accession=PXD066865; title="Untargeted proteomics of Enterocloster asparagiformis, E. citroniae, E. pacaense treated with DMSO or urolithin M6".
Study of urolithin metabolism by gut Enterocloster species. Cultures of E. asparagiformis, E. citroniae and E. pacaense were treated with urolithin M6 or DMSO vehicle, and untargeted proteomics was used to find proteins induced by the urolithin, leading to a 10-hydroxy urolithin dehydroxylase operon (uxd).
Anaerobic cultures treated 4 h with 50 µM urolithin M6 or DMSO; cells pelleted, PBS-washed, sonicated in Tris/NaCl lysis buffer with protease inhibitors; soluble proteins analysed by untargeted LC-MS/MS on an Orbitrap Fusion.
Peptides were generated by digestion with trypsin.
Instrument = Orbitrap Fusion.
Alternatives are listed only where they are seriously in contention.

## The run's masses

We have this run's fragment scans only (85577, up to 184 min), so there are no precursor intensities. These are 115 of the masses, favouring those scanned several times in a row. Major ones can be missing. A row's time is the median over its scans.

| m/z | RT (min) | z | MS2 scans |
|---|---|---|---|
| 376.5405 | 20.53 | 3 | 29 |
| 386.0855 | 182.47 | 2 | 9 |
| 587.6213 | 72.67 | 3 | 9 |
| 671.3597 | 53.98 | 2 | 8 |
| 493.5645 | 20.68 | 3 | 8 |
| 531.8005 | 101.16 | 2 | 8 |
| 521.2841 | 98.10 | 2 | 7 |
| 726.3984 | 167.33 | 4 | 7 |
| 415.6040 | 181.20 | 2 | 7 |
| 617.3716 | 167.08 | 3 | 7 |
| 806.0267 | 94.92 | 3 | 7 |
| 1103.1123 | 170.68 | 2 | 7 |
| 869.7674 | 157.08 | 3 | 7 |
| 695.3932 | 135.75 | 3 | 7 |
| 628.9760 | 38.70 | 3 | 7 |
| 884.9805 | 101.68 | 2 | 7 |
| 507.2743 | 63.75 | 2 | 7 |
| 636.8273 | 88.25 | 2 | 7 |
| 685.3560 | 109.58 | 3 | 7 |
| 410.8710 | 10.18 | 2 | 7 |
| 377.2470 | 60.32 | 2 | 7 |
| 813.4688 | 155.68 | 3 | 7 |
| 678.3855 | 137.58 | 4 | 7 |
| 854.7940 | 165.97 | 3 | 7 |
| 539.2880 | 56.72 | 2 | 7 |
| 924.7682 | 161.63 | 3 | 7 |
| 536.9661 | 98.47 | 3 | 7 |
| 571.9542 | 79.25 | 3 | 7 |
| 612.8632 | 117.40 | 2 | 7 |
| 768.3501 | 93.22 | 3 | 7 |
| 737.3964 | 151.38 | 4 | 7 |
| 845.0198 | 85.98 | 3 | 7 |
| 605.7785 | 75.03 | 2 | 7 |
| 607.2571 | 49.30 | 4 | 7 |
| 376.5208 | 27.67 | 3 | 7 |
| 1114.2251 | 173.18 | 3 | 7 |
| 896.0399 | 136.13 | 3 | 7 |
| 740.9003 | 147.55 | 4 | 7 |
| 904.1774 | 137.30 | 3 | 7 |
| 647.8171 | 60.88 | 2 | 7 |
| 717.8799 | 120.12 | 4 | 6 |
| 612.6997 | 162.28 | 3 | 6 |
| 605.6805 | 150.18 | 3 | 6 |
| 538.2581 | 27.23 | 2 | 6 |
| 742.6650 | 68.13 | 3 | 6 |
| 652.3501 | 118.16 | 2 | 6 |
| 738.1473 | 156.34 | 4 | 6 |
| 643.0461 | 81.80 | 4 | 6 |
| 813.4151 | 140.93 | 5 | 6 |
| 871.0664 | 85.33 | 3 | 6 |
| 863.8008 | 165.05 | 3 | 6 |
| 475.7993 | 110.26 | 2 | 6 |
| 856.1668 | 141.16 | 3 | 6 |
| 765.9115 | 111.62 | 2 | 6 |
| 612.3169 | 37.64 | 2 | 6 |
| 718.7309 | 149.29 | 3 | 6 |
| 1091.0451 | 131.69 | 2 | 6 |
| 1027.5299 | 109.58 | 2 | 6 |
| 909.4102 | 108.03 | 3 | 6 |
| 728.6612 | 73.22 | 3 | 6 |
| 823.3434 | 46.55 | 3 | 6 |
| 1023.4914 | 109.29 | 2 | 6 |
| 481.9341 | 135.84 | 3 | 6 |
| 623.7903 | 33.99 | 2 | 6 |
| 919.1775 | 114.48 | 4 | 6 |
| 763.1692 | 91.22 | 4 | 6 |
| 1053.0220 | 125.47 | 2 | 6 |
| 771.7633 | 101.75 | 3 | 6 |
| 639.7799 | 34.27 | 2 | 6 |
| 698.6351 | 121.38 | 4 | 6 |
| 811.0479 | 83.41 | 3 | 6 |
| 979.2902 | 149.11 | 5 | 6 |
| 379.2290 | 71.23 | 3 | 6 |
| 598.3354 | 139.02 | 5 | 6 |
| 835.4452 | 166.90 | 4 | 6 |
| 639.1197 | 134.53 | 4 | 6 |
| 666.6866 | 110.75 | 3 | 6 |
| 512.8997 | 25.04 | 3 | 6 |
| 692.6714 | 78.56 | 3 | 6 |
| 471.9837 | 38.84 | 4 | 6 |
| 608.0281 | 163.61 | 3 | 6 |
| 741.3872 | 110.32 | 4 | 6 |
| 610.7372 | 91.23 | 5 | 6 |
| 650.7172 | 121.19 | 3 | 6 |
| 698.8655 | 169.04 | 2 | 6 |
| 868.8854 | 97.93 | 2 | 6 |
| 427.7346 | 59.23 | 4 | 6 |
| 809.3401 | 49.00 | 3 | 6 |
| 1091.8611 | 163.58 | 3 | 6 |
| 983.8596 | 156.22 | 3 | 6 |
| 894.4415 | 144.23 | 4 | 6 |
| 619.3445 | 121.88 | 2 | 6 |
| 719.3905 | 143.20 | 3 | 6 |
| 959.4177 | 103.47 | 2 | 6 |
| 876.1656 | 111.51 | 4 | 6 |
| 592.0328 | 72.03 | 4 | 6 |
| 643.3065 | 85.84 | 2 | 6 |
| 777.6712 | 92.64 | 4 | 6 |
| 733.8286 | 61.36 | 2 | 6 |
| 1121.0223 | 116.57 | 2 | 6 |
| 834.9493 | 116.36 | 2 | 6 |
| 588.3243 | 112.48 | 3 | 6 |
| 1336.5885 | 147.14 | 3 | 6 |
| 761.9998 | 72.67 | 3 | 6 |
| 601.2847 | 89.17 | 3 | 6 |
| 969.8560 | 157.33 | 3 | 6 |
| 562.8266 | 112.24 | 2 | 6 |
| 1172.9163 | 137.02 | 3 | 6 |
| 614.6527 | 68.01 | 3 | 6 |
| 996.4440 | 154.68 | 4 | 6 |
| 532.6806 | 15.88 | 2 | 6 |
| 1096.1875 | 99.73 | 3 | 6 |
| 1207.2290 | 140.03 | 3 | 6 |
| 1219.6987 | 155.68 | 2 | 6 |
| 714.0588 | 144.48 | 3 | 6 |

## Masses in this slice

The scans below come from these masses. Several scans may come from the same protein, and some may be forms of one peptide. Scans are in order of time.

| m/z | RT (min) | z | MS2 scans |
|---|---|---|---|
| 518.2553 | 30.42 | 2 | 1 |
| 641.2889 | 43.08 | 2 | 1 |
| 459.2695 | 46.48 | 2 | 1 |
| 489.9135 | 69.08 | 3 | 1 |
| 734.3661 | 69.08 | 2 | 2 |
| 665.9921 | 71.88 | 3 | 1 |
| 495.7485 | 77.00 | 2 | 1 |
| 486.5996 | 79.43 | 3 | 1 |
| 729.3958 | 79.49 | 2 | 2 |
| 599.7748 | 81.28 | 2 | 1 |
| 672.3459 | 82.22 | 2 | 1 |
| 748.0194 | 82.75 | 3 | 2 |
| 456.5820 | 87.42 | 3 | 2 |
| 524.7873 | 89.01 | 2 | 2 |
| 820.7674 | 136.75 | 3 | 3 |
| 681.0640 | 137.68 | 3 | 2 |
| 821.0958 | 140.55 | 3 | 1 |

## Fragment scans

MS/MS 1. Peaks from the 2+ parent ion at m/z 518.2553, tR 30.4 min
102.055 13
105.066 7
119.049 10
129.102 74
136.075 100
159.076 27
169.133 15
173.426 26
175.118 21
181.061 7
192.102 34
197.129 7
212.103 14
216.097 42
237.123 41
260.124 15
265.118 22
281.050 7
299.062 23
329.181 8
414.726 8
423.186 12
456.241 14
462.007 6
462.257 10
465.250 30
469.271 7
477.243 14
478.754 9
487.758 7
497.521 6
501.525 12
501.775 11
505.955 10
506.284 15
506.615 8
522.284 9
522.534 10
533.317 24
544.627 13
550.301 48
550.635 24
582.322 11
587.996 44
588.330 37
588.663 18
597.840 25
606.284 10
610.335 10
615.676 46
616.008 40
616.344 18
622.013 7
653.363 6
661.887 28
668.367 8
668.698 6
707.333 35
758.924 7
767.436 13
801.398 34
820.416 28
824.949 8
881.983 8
Proposed peptide: SQITEGTSGR
Probability correct: 75%
Protein: YigZ family protein (ABID13_000013, A0ABV2FQV1, Enterocloster citroniae), if the peptide is right
Peaks accounted for: 175.12 -> y1, 477.24 -> y5, 606.28 -> y6, 707.33 -> y7, 820.42 -> y8, 216.10 -> b2, 329.18 -> b3, 102.06 -> Imm-E

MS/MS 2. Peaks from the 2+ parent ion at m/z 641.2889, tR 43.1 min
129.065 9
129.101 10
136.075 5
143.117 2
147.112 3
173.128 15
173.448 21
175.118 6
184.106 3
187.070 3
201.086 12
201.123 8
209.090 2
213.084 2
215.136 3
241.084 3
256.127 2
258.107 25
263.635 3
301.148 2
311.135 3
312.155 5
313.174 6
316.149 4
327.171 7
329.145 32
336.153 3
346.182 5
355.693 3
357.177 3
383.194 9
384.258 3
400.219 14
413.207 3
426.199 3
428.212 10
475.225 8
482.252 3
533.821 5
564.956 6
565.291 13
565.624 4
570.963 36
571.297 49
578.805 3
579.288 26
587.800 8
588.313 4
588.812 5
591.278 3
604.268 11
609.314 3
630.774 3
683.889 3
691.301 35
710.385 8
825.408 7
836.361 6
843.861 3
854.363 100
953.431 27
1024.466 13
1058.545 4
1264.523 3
Proposed peptide: AGEAVYSEEGNR
Probability correct: 99%
Protein: LL-diaminopimelate aminotransferase (dapL, A0ABV1DDV3, Enterocloster hominis)
Peaks accounted for: 175.12 -> y1, 346.18 -> y3, 475.23 -> y4, 604.27 -> y5, 691.30 -> y6, 854.36 -> y7, 953.43 -> y8, 1024.47 -> y9, 129.07 -> b2, 258.11 -> b3, 329.15 -> b4, 428.21 -> b5, 591.28 -> b6, 836.36 -> y7-18, 311.14 -> b4-18, 301.15 -> a4, 400.22 -> a5, 187.07 -> int. GE, 201.09 -> int. EA, 357.18 -> int. GEAV, 136.08 -> Imm-Y

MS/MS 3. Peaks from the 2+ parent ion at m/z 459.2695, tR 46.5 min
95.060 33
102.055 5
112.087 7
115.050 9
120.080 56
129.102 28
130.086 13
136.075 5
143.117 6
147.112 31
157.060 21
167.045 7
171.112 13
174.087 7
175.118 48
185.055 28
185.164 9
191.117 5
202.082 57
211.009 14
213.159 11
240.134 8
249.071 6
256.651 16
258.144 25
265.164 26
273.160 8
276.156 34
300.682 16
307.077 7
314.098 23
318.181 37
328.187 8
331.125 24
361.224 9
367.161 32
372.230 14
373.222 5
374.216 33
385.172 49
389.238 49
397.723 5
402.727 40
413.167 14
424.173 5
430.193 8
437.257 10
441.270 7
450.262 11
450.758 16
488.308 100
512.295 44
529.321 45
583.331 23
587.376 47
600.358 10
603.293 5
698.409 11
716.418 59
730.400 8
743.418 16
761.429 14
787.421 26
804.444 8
Proposed peptide: LGFAPTRR
Probability correct: 90%
Alternatives: IGFAPTRR - 10%
Mass alone cannot separate the I and L versions.
Protein: L-fucose/L-arabinose isomerase family protein (WMQ36_01985, A0ABV1D023, Enterocloster hominis)
Peaks accounted for (first sequence): 175.12 -> y1, 529.32 -> y4, 265.16 -> y4^2, 600.36 -> y5, 300.68 -> y5^2, 374.22 -> y6^2, 804.44 -> y7, 402.73 -> y7^2, 171.11 -> b2, 318.18 -> b3, 743.42 -> b7, 512.30 -> y4-17, 256.65 -> y4-17^2, 583.33 -> y5-17, 730.40 -> y6-17, 787.42 -> y7-17, 143.12 -> a2, 450.26 -> parent-18^2, 450.76 -> parent-17^2, 112.09 -> Imm-R-17, 120.08 -> Imm-F

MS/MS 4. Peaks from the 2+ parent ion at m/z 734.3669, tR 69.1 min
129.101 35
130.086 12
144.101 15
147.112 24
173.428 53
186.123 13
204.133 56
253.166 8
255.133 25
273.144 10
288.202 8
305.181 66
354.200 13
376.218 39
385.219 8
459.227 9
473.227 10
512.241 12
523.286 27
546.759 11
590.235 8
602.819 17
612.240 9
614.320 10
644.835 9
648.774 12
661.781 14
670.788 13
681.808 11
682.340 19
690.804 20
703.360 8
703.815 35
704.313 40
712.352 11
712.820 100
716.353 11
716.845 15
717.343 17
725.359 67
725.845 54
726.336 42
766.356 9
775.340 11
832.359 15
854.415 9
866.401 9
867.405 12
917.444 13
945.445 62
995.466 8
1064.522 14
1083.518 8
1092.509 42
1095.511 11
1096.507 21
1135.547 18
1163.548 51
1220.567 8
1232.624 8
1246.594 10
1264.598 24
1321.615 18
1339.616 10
Proposed peptide: LRDTQC[+58.0055]GLFATGK
Probability correct: 90%
Protein: L-fucose/L-arabinose isomerase family protein (WMQ36_01985, A0ABV1D023, Enterocloster hominis)
Peaks accounted for: 147.11 -> y1, 204.13 -> y2, 305.18 -> y3, 376.22 -> y4, 523.29 -> y5, 854.42 -> y8, 1083.52 -> y10, 385.22 -> b3, 614.32 -> b5, 775.34 -> b6, 832.36 -> b7, 945.45 -> b8, 473.23 -> b8^2, 1092.51 -> b9, 546.76 -> b9^2, 1163.55 -> b10, 1264.60 -> b11, 1321.62 -> b12, 129.10 -> y1-18, 130.09 -> y1-17, 186.12 -> y2-18, 253.17 -> b2-17, 1246.59 -> b11-18, 917.44 -> a8, 1064.52 -> a9, 1135.55 -> a10, 725.36 -> parent-18^2, 725.85 -> parent-17^2

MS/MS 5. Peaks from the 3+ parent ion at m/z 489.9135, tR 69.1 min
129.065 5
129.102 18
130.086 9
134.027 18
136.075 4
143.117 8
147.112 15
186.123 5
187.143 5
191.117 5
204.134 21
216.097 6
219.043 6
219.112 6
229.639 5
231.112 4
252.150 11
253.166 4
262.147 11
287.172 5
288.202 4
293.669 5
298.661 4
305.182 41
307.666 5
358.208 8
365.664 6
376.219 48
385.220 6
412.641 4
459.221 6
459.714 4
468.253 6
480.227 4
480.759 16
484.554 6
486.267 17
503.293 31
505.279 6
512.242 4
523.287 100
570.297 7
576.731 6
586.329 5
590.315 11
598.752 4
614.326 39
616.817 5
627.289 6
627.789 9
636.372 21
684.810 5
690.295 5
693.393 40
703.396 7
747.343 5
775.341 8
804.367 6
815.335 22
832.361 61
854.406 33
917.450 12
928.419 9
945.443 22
Same neutral mass as scan 4, in a different charge state and at about the same time. Recurring here: that scan's b7, b8, y1, y2, y3, y4, y5 and y8.
Proposed peptide: LRDTQC[+58.0055]GLFATGK
Probability correct: 90%
Protein: L-fucose/L-arabinose isomerase family protein (WMQ36_01985, A0ABV1D023, Enterocloster hominis)
Peaks accounted for: 147.11 -> y1, 204.13 -> y2, 305.18 -> y3, 376.22 -> y4, 523.29 -> y5, 262.15 -> y5^2, 636.37 -> y6, 693.39 -> y7, 854.41 -> y8, 385.22 -> b3, 486.27 -> b4, 614.33 -> b5, 307.67 -> b5^2, 775.34 -> b6, 832.36 -> b7, 945.44 -> b8, 129.10 -> y1-18, 130.09 -> y1-17, 186.12 -> y2-18, 287.17 -> y3-18, 358.21 -> y4-18, 505.28 -> y5-18, 253.17 -> b2-17, 468.25 -> b4-18, 298.66 -> b5-18^2, 815.34 -> b7-17, 928.42 -> b8-17, 586.33 -> a5, 747.34 -> a6, 804.37 -> a7, 917.45 -> a8, 191.12 -> int. FA-28, 219.04 -> int. C[+58.0055]G, 219.11 -> int. FA

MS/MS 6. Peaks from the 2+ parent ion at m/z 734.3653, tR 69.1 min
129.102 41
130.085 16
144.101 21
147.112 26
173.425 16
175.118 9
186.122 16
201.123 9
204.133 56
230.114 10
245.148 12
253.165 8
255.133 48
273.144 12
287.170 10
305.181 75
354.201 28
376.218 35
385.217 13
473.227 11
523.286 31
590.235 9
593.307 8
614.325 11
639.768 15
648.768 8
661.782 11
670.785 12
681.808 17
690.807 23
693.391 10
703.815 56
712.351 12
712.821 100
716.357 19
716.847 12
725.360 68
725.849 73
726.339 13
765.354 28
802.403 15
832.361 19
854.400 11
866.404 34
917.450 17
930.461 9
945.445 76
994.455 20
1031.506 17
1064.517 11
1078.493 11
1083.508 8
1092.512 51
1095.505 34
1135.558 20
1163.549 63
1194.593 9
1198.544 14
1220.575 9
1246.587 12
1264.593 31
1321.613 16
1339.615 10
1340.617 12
The same neutral mass as scan 5, at another charge and at about the same time. Recurring here: scan 5's b8, y1, y2, y3, y4, y5, y7 and y8.
Proposed peptide: LRDTQC[+58.0055]GLFATGK
Probability correct: 90%
Protein: L-fucose/L-arabinose isomerase family protein (WMQ36_01985, A0ABV1D023, Enterocloster hominis)
Peaks accounted for: 147.11 -> y1, 204.13 -> y2, 305.18 -> y3, 376.22 -> y4, 523.29 -> y5, 693.39 -> y7, 854.40 -> y8, 1083.51 -> y10, 1198.54 -> y11, 385.22 -> b3, 614.33 -> b5, 832.36 -> b7, 945.45 -> b8, 473.23 -> b8^2, 1092.51 -> b9, 1163.55 -> b10, 1264.59 -> b11, 1321.61 -> b12, 129.10 -> y1-18, 130.09 -> y1-17, 186.12 -> y2-18, 287.17 -> y3-18, 253.17 -> b2-17, 1246.59 -> b11-18, 917.45 -> a8, 1064.52 -> a9, 1135.56 -> a10, 725.36 -> parent-18^2, 725.85 -> parent-17^2, 230.11 -> int. TQ

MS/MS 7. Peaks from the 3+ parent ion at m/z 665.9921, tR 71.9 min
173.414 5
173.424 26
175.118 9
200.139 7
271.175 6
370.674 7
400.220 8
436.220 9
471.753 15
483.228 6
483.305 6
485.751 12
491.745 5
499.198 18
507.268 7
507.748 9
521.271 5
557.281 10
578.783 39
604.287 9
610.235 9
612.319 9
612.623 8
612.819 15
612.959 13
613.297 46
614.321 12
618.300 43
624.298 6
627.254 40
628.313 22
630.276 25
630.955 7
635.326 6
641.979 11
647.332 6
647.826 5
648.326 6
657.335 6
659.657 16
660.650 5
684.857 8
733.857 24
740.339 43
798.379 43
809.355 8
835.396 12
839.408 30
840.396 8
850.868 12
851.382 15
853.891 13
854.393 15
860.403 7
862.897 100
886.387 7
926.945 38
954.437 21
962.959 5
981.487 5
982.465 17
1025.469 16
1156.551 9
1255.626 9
Proposed peptide: AAKEEGREVADVIQYC[+58.0055]R selected as M+1
Probability correct: 90%
Protein: L-fucose/L-arabinose isomerase family protein (WMQ36_01985, A0ABV1D023, Enterocloster hominis)
Peaks accounted for: 175.12 -> y1, 499.20 -> y3, 627.25 -> y4, 740.34 -> y5, 370.67 -> y5^2, 839.41 -> y6, 954.44 -> y7, 1025.47 -> y8, 733.86 -> y12^2, 798.38 -> y13^2, 862.90 -> y14^2, 926.95 -> y15^2, 618.30 -> y15^3, 641.98 -> y16^3, 271.18 -> b3, 400.22 -> b4, 436.22 -> b8^2, 485.75 -> b9^2, 521.27 -> b10^2, 1156.55 -> b11, 578.78 -> b11^2, 1255.63 -> b12, 628.31 -> b12^2, 684.86 -> b13^2, 610.24 -> y4-17, 853.89 -> y14-18^2, 854.39 -> b8-17, 659.66 -> parent-18^3, 200.14 -> int. AK

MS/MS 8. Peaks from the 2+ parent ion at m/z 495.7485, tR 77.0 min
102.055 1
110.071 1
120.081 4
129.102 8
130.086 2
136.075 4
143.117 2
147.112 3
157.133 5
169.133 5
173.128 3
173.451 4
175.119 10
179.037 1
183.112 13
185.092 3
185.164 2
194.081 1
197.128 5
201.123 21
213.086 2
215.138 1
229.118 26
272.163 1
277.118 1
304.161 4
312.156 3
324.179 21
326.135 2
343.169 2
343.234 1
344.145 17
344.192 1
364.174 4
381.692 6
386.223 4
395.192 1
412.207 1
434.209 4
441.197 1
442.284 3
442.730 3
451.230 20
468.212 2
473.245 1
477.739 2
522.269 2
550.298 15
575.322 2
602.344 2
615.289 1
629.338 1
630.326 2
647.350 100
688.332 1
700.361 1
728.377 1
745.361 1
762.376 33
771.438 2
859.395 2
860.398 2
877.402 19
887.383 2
Proposed peptide: LDDPVFER
Probability correct: 99%
Protein: L-fucose/L-arabinose isomerase family protein (WMQ36_01985, A0ABV1D023, Enterocloster hominis)
Peaks accounted for: 175.12 -> y1, 304.16 -> y2, 451.23 -> y3, 550.30 -> y4, 647.35 -> y5, 324.18 -> y5^2, 762.38 -> y6, 381.69 -> y6^2, 877.40 -> y7, 229.12 -> b2, 344.15 -> b3, 441.20 -> b4, 629.34 -> y5-18, 630.33 -> y5-17, 859.40 -> y7-18, 326.14 -> b3-18, 201.12 -> a2, 169.13 -> int. PV-28, 185.09 -> int. DP-28, 197.13 -> int. PV, 213.09 -> int. DP, 277.12 -> int. FE, 312.16 -> int. DPV, 102.06 -> Imm-E, 120.08 -> Imm-F, 860.40 -> y7-18 isotope

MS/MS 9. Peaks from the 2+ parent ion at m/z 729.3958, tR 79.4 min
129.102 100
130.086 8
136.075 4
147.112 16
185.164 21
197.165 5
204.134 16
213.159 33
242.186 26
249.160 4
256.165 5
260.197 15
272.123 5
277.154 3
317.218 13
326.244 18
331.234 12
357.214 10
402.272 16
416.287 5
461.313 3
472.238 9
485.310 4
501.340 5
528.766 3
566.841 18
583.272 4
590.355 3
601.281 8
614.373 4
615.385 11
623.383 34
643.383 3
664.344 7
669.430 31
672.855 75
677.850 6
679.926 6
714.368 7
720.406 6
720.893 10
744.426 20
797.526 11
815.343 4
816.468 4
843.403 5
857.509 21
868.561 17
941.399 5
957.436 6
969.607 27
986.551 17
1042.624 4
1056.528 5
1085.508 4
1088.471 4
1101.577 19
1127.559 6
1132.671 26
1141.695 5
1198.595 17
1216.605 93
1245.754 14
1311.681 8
Proposed peptide: IKDDELENVAALK
Probability correct: 99%
Protein: L-fucose/L-arabinose isomerase family protein (WMQ36_01985, A0ABV1D023, Enterocloster hominis)
Peaks accounted for: 147.11 -> y1, 260.20 -> y2, 331.23 -> y3, 402.27 -> y4, 501.34 -> y5, 615.39 -> y6, 744.43 -> y7, 857.51 -> y8, 986.55 -> y9, 1101.58 -> y10, 1216.61 -> y11, 672.86 -> y12^2, 242.19 -> b2, 357.21 -> b3, 472.24 -> b4, 601.28 -> b5, 714.37 -> b6, 843.40 -> b7, 1056.53 -> b9, 528.77 -> b9^2, 1127.56 -> b10, 1198.60 -> b11, 1311.68 -> b12, 129.10 -> y1-18, 130.09 -> y1-17, 664.34 -> y12-17^2, 583.27 -> b5-18, 256.17 -> int. AAL
Probably co-isolated: VIIYTAKPGVVIGK, charge 2, m/z 729.46; its peaks: 204.13 -> y2, 213.16 -> b2, 317.22 -> y3, 326.24 -> b3, 416.29 -> y4, 590.36 -> b5, 669.43 -> y7, 797.53 -> y8, 868.56 -> y9, 969.61 -> y10, 1042.62 -> b10, 1132.67 -> y11, 1141.70 -> b11, 1245.75 -> y12

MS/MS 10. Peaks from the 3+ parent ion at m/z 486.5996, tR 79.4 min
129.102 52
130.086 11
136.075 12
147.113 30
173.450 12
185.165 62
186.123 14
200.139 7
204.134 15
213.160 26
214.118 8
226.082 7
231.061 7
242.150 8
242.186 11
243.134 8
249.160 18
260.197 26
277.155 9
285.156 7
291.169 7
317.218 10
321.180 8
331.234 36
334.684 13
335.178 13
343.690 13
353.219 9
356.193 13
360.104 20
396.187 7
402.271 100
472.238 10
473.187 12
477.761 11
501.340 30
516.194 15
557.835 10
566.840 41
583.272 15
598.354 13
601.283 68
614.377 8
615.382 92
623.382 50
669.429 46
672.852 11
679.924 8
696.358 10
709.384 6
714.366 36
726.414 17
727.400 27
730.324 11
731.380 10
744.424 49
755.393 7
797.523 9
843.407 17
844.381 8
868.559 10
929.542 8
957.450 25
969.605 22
Same neutral mass as scan 9, at another charge and at about the same time. Recurring here: scan 9's y1, y2, y3, y4, y5, y6, y7 and y12^2.
Proposed peptide: IKDDELENVAALK
Probability correct: 99%
Protein: L-fucose/L-arabinose isomerase family protein (WMQ36_01985, A0ABV1D023, Enterocloster hominis)
Peaks accounted for: 147.11 -> y1, 260.20 -> y2, 331.23 -> y3, 402.27 -> y4, 501.34 -> y5, 615.38 -> y6, 744.42 -> y7, 672.85 -> y12^2, 242.19 -> b2, 472.24 -> b4, 601.28 -> b5, 714.37 -> b6, 843.41 -> b7, 957.45 -> b8, 129.10 -> y1-18, 130.09 -> y1-17, 598.35 -> y6-17, 726.41 -> y7-18, 727.40 -> y7-17, 583.27 -> b5-18, 696.36 -> b6-18, 186.12 -> int. NV-28, 214.12 -> int. NV, 231.06 -> int. DD, 242.15 -> int. VAA, 243.13 -> int. EL, 285.16 -> int. NVA, 356.19 -> int. NVAA, 360.10 -> int. DDE, 473.19 -> int. DDEL
Probably co-isolated: VIIYTAKPGVVIGK, charge 3, m/z 486.64; its peaks: 204.13 -> y2, 213.16 -> b2, 317.22 -> y3, 669.43 -> y7, 797.52 -> y8, 868.56 -> y9, 969.61 -> y10

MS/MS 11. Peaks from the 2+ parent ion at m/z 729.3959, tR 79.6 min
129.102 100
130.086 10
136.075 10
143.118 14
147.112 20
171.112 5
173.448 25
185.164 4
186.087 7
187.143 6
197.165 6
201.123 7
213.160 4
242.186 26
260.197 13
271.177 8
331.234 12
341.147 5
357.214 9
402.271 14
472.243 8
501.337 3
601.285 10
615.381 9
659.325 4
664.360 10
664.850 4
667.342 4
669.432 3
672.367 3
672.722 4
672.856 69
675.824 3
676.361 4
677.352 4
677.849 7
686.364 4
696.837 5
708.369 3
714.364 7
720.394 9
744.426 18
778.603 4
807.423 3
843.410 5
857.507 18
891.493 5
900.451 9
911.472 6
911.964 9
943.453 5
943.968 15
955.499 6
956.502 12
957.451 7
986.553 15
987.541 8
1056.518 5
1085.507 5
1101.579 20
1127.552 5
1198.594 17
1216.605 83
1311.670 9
Same precursor as scan 9 and at about the same time. Recurring here: scan 9's y5, y6, y7, y8, y9, y10, y11 and y12^2.
Proposed peptide: IKDDELENVAALK
Probability correct: 99%
Protein: L-fucose/L-arabinose isomerase family protein (WMQ36_01985, A0ABV1D023, Enterocloster hominis)
Peaks accounted for: 147.11 -> y1, 260.20 -> y2, 331.23 -> y3, 402.27 -> y4, 501.34 -> y5, 615.38 -> y6, 744.43 -> y7, 857.51 -> y8, 986.55 -> y9, 1101.58 -> y10, 1216.61 -> y11, 672.86 -> y12^2, 242.19 -> b2, 357.21 -> b3, 472.24 -> b4, 601.29 -> b5, 714.36 -> b6, 843.41 -> b7, 957.45 -> b8, 1056.52 -> b9, 1127.55 -> b10, 1198.59 -> b11, 1311.67 -> b12, 129.10 -> y1-18, 130.09 -> y1-17, 720.39 -> parent-18^2, 143.12 -> int. VA-28, 171.11 -> int. VA

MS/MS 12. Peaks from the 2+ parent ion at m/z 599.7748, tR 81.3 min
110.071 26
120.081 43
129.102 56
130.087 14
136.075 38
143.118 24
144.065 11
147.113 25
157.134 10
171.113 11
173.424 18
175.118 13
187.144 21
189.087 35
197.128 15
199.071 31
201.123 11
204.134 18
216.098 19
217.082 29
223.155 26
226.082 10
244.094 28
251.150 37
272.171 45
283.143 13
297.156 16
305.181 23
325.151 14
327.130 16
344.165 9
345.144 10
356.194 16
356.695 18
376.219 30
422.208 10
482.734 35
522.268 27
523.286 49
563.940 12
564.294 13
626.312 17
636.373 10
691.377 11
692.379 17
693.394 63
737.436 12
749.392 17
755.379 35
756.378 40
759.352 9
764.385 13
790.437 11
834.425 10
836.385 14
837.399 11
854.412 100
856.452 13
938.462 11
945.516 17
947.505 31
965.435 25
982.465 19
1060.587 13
Compared with scan 6, the neutral mass is about 269.18 Da lighter. Recurring here: that scan's y1, y2, y3, y4, y5, y7 and y8. Moved by the same mass: that scan's b5 to 345.14 (b3 here).
Proposed peptide: DTQC[+58.0055]GLFATGK
Probability correct: 90%
Protein: L-fucose/L-arabinose isomerase family protein (WMQ36_01985, A0ABV1D023, Enterocloster hominis)
Peaks accounted for: 147.11 -> y1, 204.13 -> y2, 305.18 -> y3, 376.22 -> y4, 523.29 -> y5, 636.37 -> y6, 693.39 -> y7, 854.41 -> y8, 982.47 -> y9, 217.08 -> b2, 345.14 -> b3, 129.10 -> y1-18, 130.09 -> y1-17, 965.44 -> y9-17, 482.73 -> y9-18^2, 199.07 -> b2-18, 327.13 -> b3-18, 189.09 -> a2, 143.12 -> int. GL-28, 171.11 -> int. GL, 120.08 -> Imm-F

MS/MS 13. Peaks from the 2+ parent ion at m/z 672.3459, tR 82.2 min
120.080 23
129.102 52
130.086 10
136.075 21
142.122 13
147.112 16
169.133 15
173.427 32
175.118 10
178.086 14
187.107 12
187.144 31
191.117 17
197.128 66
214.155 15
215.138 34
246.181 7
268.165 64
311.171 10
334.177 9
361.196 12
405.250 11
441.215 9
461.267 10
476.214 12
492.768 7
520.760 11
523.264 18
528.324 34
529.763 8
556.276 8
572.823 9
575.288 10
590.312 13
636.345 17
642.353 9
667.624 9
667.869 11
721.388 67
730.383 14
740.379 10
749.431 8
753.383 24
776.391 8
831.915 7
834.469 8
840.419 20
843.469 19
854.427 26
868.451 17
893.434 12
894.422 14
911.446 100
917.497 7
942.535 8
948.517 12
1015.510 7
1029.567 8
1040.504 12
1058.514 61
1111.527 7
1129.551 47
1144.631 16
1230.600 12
Proposed peptide: LTAFGTYENTVK
Probability correct: 99%
Protein: LL-diaminopimelate aminotransferase (dapL, A0ABV1DDV3, Enterocloster hominis)
Peaks accounted for: 147.11 -> y1, 246.18 -> y2, 461.27 -> y4, 590.31 -> y5, 753.38 -> y6, 854.43 -> y7, 911.45 -> y8, 1058.51 -> y9, 529.76 -> y9^2, 1129.55 -> y10, 1230.60 -> y11, 215.14 -> b2, 129.10 -> y1-18, 130.09 -> y1-17, 893.43 -> y8-18, 894.42 -> y8-17, 1040.50 -> y9-18, 520.76 -> y9-18^2, 1111.53 -> y10-18, 556.28 -> y10-18^2, 197.13 -> b2-18, 268.17 -> b3-18, 187.14 -> a2, 120.08 -> Imm-F, 136.08 -> Imm-Y

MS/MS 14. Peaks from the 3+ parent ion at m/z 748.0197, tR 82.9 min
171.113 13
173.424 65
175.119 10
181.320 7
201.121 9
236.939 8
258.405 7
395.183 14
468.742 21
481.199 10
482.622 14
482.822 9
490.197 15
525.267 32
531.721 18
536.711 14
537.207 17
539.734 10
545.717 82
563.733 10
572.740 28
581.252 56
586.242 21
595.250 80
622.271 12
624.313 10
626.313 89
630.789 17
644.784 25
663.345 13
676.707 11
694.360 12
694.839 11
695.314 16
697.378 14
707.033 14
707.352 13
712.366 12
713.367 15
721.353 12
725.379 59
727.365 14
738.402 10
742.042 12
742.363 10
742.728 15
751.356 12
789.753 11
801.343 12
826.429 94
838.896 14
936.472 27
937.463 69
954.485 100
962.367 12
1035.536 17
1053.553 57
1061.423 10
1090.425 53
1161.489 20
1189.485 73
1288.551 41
Proposed peptide: unidentified

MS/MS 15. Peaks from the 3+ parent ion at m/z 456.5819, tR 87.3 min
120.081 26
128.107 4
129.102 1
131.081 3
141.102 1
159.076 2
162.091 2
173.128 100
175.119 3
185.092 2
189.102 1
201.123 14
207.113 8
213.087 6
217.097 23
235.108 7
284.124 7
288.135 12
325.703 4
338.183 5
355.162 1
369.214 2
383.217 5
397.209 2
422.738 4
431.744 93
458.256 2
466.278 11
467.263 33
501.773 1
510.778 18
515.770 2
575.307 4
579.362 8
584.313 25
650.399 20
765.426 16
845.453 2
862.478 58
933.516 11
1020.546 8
Proposed peptide: SIFSAPDAIKYR
Probability correct: 99%
Protein: L-fucose/L-arabinose isomerase family protein (WMQ36_01985, A0ABV1D023, Enterocloster hominis)
Peaks accounted for: 175.12 -> y1, 338.18 -> y2, 466.28 -> y3, 579.36 -> y4, 650.40 -> y5, 325.70 -> y5^2, 765.43 -> y6, 383.22 -> y6^2, 862.48 -> y7, 431.74 -> y7^2, 933.52 -> y8, 467.26 -> y8^2, 1020.55 -> y9, 510.78 -> y9^2, 584.31 -> y10^2, 201.12 -> b2, 845.45 -> y7-17, 422.74 -> y7-18^2, 458.26 -> y8-18^2, 501.77 -> y9-18^2, 575.31 -> y10-18^2, 173.13 -> a2, 131.08 -> int. SA-28, 159.08 -> int. SA, 185.09 -> int. PD-28, 207.11 -> int. FS-28, 213.09 -> int. PD, 217.10 -> int. FS-18, 235.11 -> int. FS, 284.12 -> int. APD, 355.16 -> int. APDA, 397.21 -> int. PDAI, 120.08 -> Imm-F

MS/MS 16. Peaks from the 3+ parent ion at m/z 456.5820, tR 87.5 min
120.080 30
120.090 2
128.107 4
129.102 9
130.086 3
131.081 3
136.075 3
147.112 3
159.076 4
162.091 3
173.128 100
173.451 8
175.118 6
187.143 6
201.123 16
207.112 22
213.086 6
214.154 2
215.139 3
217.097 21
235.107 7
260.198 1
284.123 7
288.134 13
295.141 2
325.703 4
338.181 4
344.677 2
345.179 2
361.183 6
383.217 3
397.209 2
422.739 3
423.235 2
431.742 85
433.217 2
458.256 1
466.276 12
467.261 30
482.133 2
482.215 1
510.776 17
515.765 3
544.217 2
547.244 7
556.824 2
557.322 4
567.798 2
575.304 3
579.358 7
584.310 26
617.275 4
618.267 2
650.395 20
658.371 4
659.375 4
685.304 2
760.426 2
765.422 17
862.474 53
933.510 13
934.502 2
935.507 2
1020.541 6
Same precursor as scan 15 and at about the same time. Recurring here: that scan's y6^2, y7, y7^2, y8, y8^2, y9, y9^2 and y10^2.
Proposed peptide: SIFSAPDAIKYR
Probability correct: 99%
Protein: L-fucose/L-arabinose isomerase family protein (WMQ36_01985, A0ABV1D023, Enterocloster hominis)
Peaks accounted for: 175.12 -> y1, 338.18 -> y2, 466.28 -> y3, 579.36 -> y4, 650.40 -> y5, 325.70 -> y5^2, 765.42 -> y6, 383.22 -> y6^2, 862.47 -> y7, 431.74 -> y7^2, 933.51 -> y8, 467.26 -> y8^2, 1020.54 -> y9, 510.78 -> y9^2, 584.31 -> y10^2, 201.12 -> b2, 422.74 -> y7-18^2, 458.26 -> y8-18^2, 575.30 -> y10-18^2, 173.13 -> a2, 131.08 -> int. SA-28, 159.08 -> int. SA, 207.11 -> int. FS-28, 213.09 -> int. PD, 217.10 -> int. FS-18, 235.11 -> int. FS, 284.12 -> int. APD, 397.21 -> int. PDAI, 120.08 -> Imm-F, 136.08 -> Imm-Y

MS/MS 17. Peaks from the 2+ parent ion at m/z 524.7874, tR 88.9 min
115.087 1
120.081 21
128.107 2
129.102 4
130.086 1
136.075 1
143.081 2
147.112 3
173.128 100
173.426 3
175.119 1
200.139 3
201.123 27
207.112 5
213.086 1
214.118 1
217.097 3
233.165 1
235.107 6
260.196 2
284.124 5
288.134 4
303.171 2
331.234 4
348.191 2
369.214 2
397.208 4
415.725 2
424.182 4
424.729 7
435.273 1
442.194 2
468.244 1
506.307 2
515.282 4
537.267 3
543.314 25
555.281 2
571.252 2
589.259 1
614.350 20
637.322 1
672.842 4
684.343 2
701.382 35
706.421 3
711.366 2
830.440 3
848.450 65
Relative to scan 15, this peptide measures about 319.16 Da lighter. Shared peaks include scan 15's b2. Moved by the same mass: scan 15's y3 to 147.11 (y1 here), y4 to 260.20 (y2 here), y5 to 331.23 (y3 here), y7 to 543.31 (y5 here), y8 to 614.35 (y6 here).
Proposed peptide: SIFSAPDAIK
Probability correct: 99%
Protein: L-fucose/L-arabinose isomerase family protein (WMQ36_01985, A0ABV1D023, Enterocloster hominis)
Peaks accounted for: 147.11 -> y1, 260.20 -> y2, 331.23 -> y3, 543.31 -> y5, 614.35 -> y6, 701.38 -> y7, 848.45 -> y8, 424.73 -> y8^2, 201.12 -> b2, 348.19 -> b3, 129.10 -> y1-18, 130.09 -> y1-17, 830.44 -> y8-18, 415.73 -> y8-18^2, 173.13 -> a2, 207.11 -> int. FS-28, 213.09 -> int. PD, 217.10 -> int. FS-18, 235.11 -> int. FS, 284.12 -> int. APD, 397.21 -> int. PDAI, 120.08 -> Imm-F

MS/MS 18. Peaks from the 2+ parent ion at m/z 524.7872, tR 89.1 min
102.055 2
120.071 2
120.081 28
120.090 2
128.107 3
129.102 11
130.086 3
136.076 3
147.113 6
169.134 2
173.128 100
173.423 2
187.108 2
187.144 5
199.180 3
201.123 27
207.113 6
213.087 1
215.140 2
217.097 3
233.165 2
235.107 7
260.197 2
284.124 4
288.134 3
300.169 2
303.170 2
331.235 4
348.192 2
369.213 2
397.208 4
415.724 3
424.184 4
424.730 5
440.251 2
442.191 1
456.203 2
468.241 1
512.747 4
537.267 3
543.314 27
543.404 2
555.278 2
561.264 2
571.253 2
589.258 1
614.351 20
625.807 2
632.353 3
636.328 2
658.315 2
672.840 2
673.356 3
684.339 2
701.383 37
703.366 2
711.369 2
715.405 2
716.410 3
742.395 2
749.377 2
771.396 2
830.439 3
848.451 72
The same precursor as scan 17 and at about the same time. Shared peaks include that scan's y1, y2, y3, y5, y6, y7, y8 and y8^2.
Proposed peptide: SIFSAPDAIK
Probability correct: 99%
Protein: L-fucose/L-arabinose isomerase family protein (WMQ36_01985, A0ABV1D023, Enterocloster hominis)
Peaks accounted for: 147.11 -> y1, 260.20 -> y2, 331.24 -> y3, 543.31 -> y5, 614.35 -> y6, 701.38 -> y7, 848.45 -> y8, 424.73 -> y8^2, 201.12 -> b2, 348.19 -> b3, 129.10 -> y1-18, 130.09 -> y1-17, 830.44 -> y8-18, 415.72 -> y8-18^2, 173.13 -> a2, 207.11 -> int. FS-28, 213.09 -> int. PD, 217.10 -> int. FS-18, 235.11 -> int. FS, 284.12 -> int. APD, 397.21 -> int. PDAI, 120.08 -> Imm-F

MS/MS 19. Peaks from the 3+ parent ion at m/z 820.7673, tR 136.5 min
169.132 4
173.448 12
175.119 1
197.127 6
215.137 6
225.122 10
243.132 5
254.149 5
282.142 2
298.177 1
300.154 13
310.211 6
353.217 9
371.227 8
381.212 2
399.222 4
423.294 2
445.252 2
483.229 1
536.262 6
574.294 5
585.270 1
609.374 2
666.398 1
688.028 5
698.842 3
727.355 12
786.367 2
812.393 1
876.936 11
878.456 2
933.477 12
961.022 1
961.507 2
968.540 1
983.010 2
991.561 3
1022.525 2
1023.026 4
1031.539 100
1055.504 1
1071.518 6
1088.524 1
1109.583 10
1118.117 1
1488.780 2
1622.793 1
Proposed peptide: ELGVPVLLWGPLDERPDENGVR
Probability correct: 99%
Protein: L-fucose/L-arabinose isomerase family protein (WMQ36_01985, A0ABV1D023, Enterocloster hominis)
Peaks accounted for: 175.12 -> y1, 445.25 -> y4, 574.29 -> y5, 786.37 -> y7, 1071.52 -> y9, 536.26 -> y9^2, 698.84 -> y12^2, 727.36 -> y13^2, 876.94 -> y15^2, 933.48 -> y16^2, 983.01 -> y17^2, 1031.54 -> y18^2, 1109.58 -> y20^2, 243.13 -> b2, 300.15 -> b3, 399.22 -> b4, 1022.53 -> y18-18^2, 1023.03 -> y18-17^2, 225.12 -> b2-18, 282.14 -> b3-18, 381.21 -> b4-18, 215.14 -> a2, 371.23 -> a4, 169.13 -> int. VP-28, 197.13 -> int. VP, 254.15 -> int. GVP, 310.21 -> int. PVL, 353.22 -> int. GVPV, 423.29 -> int. PVLL, 609.37 -> int. PVLLW, 666.40 -> int. PVLLWG

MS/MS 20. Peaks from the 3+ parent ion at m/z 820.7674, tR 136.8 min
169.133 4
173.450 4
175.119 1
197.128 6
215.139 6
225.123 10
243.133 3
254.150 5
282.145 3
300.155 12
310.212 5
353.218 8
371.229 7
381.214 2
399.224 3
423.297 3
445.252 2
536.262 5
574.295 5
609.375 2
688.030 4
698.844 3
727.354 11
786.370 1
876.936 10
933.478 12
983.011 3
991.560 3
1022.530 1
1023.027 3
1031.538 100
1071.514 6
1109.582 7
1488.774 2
Same precursor as scan 19 and at about the same time. The peaks in common include that scan's y9^2, y12^2, y13^2, y15^2, y16^2, y17^2, y18^2 and y20^2.
Proposed peptide: ELGVPVLLWGPLDERPDENGVR
Probability correct: 99%
Protein: L-fucose/L-arabinose isomerase family protein (WMQ36_01985, A0ABV1D023, Enterocloster hominis)
Peaks accounted for: 175.12 -> y1, 445.25 -> y4, 574.30 -> y5, 786.37 -> y7, 1071.51 -> y9, 536.26 -> y9^2, 698.84 -> y12^2, 727.35 -> y13^2, 876.94 -> y15^2, 933.48 -> y16^2, 983.01 -> y17^2, 1031.54 -> y18^2, 1109.58 -> y20^2, 243.13 -> b2, 300.16 -> b3, 399.22 -> b4, 1022.53 -> y18-18^2, 1023.03 -> y18-17^2, 225.12 -> b2-18, 282.15 -> b3-18, 381.21 -> b4-18, 215.14 -> a2, 371.23 -> a4, 169.13 -> int. VP-28, 197.13 -> int. VP, 254.15 -> int. GVP, 310.21 -> int. PVL, 353.22 -> int. GVPV, 423.30 -> int. PVLL, 609.38 -> int. PVLLW

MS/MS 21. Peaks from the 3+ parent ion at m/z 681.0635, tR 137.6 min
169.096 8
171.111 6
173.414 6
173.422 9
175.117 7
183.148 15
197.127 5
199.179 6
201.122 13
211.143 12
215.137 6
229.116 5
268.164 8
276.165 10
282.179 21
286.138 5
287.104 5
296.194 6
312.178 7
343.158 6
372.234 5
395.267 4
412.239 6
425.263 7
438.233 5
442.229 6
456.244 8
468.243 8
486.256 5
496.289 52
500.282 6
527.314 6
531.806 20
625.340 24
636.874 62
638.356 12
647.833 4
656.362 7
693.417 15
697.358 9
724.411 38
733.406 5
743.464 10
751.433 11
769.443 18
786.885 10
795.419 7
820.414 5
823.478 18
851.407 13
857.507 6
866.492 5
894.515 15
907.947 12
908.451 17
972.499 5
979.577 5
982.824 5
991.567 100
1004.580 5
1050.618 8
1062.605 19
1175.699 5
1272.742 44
Proposed peptide: LGIGDVTLPIAPAVVEAIHR
Probability correct: 99%
Protein: LL-diaminopimelate aminotransferase (dapL, A0ABV1DDV3, Enterocloster hominis)
Peaks accounted for: 175.12 -> y1, 312.18 -> y2, 425.26 -> y3, 625.34 -> y5, 724.41 -> y6, 823.48 -> y7, 412.24 -> y7^2, 894.52 -> y8, 991.57 -> y9, 1062.61 -> y10, 531.81 -> y10^2, 1175.70 -> y11, 1272.74 -> y12, 636.87 -> y12^2, 693.42 -> y13^2, 171.11 -> b2, 456.24 -> b5, 656.36 -> b7, 769.44 -> b8, 866.49 -> b9, 979.58 -> b10, 1050.62 -> b11, 438.23 -> b5-18, 638.36 -> b7-18, 751.43 -> b8-18, 169.10 -> int. AP, 183.15 -> int. LP-28, 197.13 -> int. TL-18, 201.12 -> int. VT, 211.14 -> int. LP, 215.14 -> int. TL, 229.12 -> int. VE, 268.16 -> int. PAV, 282.18 -> int. PIA, 286.14 -> int. IGD, 395.27 -> int. LPIA

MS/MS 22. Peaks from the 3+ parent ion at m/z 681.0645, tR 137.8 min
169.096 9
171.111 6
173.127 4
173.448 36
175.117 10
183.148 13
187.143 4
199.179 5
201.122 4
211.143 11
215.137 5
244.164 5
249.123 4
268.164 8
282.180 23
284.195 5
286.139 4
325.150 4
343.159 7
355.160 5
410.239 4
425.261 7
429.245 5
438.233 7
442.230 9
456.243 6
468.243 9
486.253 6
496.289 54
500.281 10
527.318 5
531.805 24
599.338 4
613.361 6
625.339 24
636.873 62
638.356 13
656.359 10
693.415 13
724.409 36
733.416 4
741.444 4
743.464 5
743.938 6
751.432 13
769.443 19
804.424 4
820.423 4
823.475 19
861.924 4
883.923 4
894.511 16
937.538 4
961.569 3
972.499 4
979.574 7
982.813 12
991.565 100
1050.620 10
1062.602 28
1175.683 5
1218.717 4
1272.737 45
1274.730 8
The same precursor as scan 21 and at about the same time. Recurring here: that scan's y8, y9, y10, y10^2, y11, y12, y12^2 and y13^2.
Proposed peptide: LGIGDVTLPIAPAVVEAIHR
Probability correct: 99%
Protein: LL-diaminopimelate aminotransferase (dapL, A0ABV1DDV3, Enterocloster hominis)
Peaks accounted for: 175.12 -> y1, 425.26 -> y3, 625.34 -> y5, 724.41 -> y6, 823.48 -> y7, 894.51 -> y8, 991.57 -> y9, 1062.60 -> y10, 531.81 -> y10^2, 1175.68 -> y11, 1272.74 -> y12, 636.87 -> y12^2, 693.42 -> y13^2, 743.94 -> y14^2, 171.11 -> b2, 284.20 -> b3, 456.24 -> b5, 656.36 -> b7, 769.44 -> b8, 979.57 -> b10, 1050.62 -> b11, 438.23 -> b5-18, 751.43 -> b8-18, 961.57 -> b10-18, 741.44 -> a8, 169.10 -> int. AP, 173.13 -> int. VT-28, 183.15 -> int. LP-28, 187.14 -> int. TL-28, 201.12 -> int. VT, 211.14 -> int. LP, 215.14 -> int. TL, 268.16 -> int. PAV, 282.18 -> int. PIA, 286.14 -> int. IGD, 343.16 -> int. GIGD

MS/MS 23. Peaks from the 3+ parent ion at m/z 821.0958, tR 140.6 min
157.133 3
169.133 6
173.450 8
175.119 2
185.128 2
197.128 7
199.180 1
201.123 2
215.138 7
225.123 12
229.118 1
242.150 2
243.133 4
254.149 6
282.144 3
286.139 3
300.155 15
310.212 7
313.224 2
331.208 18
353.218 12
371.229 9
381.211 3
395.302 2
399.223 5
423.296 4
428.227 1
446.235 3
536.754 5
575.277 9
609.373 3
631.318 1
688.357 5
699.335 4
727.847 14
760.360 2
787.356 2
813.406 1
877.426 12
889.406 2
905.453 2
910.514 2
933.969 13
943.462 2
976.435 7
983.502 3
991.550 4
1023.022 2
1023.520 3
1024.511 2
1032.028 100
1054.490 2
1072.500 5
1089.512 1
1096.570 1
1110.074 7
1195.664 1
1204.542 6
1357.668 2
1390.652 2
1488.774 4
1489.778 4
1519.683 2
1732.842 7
Compared with scan 20, the neutral mass is about 0.99 Da heavier. Recurring here: scan 20's b2, b3, b4 and y1. Shifted by that mass, divided by the ion's charge: that scan's y4 to 446.24, y5 to 575.28, y7 to 787.36, y9 to 1072.50, y9^2 to 536.75.
Proposed peptide: ELGVPVLLWGPLDERPDEN(deam)GVR
Probability correct: 99%
Protein: L-fucose/L-arabinose isomerase family protein (WMQ36_01985, A0ABV1D023, Enterocloster hominis)
Peaks accounted for: 175.12 -> y1, 331.21 -> y3, 446.24 -> y4, 575.28 -> y5, 787.36 -> y7, 943.46 -> y8, 1072.50 -> y9, 536.75 -> y9^2, 699.34 -> y12^2, 727.85 -> y13^2, 877.43 -> y15^2, 933.97 -> y16^2, 983.50 -> y17^2, 1032.03 -> y18^2, 1110.07 -> y20^2, 243.13 -> b2, 300.16 -> b3, 399.22 -> b4, 428.23 -> y4-18, 1054.49 -> y9-18, 1023.02 -> y18-18^2, 1023.52 -> y18-17^2, 225.12 -> b2-18, 282.14 -> b3-18, 381.21 -> b4-18, 215.14 -> a2, 371.23 -> a4, 169.13 -> int. VP-28, 197.13 -> int. VP, 201.12 -> int. LD-28, 229.12 -> int. LD, 254.15 -> int. GVP, 310.21 -> int. PVL, 353.22 -> int. GVPV, 423.30 -> int. PVLL, 609.37 -> int. PVLLW

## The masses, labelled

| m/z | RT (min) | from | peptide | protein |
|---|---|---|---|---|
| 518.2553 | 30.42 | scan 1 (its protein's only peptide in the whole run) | SQITEGTSGR (uncertain) | YigZ family protein (A0ABV2FQV1), if the peptide is right (rests on one peptide) |
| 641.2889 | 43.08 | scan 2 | AGEAVYSEEGNR | dapL |
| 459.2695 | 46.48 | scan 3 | LGFAPTRR | L-fucose/L-arabinose isomerase family protein (A0ABV1D023) |
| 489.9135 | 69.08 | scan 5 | LRDTQC[+58.0055]GLFATGK | L-fucose/L-arabinose isomerase family protein (A0ABV1D023) |
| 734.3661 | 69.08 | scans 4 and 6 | LRDTQC[+58.0055]GLFATGK | L-fucose/L-arabinose isomerase family protein (A0ABV1D023) |
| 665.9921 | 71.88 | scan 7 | AAKEEGREVADVIQYC[+58.0055]R selected as M+1 | L-fucose/L-arabinose isomerase family protein (A0ABV1D023) |
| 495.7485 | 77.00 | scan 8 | LDDPVFER | L-fucose/L-arabinose isomerase family protein (A0ABV1D023) |
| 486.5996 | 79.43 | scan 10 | IKDDELENVAALK | L-fucose/L-arabinose isomerase family protein (A0ABV1D023) |
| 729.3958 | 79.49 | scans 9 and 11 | IKDDELENVAALK | L-fucose/L-arabinose isomerase family protein (A0ABV1D023) |
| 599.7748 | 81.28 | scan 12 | DTQC[+58.0055]GLFATGK | L-fucose/L-arabinose isomerase family protein (A0ABV1D023) |
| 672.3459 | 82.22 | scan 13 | LTAFGTYENTVK | dapL |
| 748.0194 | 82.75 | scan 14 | no label | - |
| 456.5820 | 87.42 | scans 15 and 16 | SIFSAPDAIKYR | L-fucose/L-arabinose isomerase family protein (A0ABV1D023) |
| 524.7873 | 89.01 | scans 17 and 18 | SIFSAPDAIK | L-fucose/L-arabinose isomerase family protein (A0ABV1D023) |
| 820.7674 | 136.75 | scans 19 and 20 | ELGVPVLLWGPLDERPDENGVR | L-fucose/L-arabinose isomerase family protein (A0ABV1D023) |
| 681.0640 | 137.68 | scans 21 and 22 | LGIGDVTLPIAPAVVEAIHR | dapL |
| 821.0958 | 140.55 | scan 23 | ELGVPVLLWGPLDERPDEN(deam)GVR | L-fucose/L-arabinose isomerase family protein (A0ABV1D023) |

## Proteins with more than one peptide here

- Scans 2, 13, 21 and 22: 3 peptides of LL-diaminopimelate aminotransferase (dapL, A0ABV1DDV3, Enterocloster hominis). These scans cover residues 39-58, 297-308 and 385-396 of its 406 residues.
- Scans 3, 4, 5, 6, 7, 8, 9, 10, 11, 12, 15, 16, 17, 18, 19, 20 and 23: 9 peptides of L-fucose/L-arabinose isomerase family protein (WMQ36_01985, A0ABV1D023, Enterocloster hominis). These scans cover residues 6-25, 91-125, 142-149, 211-227 and 234-246 of its 466 residues.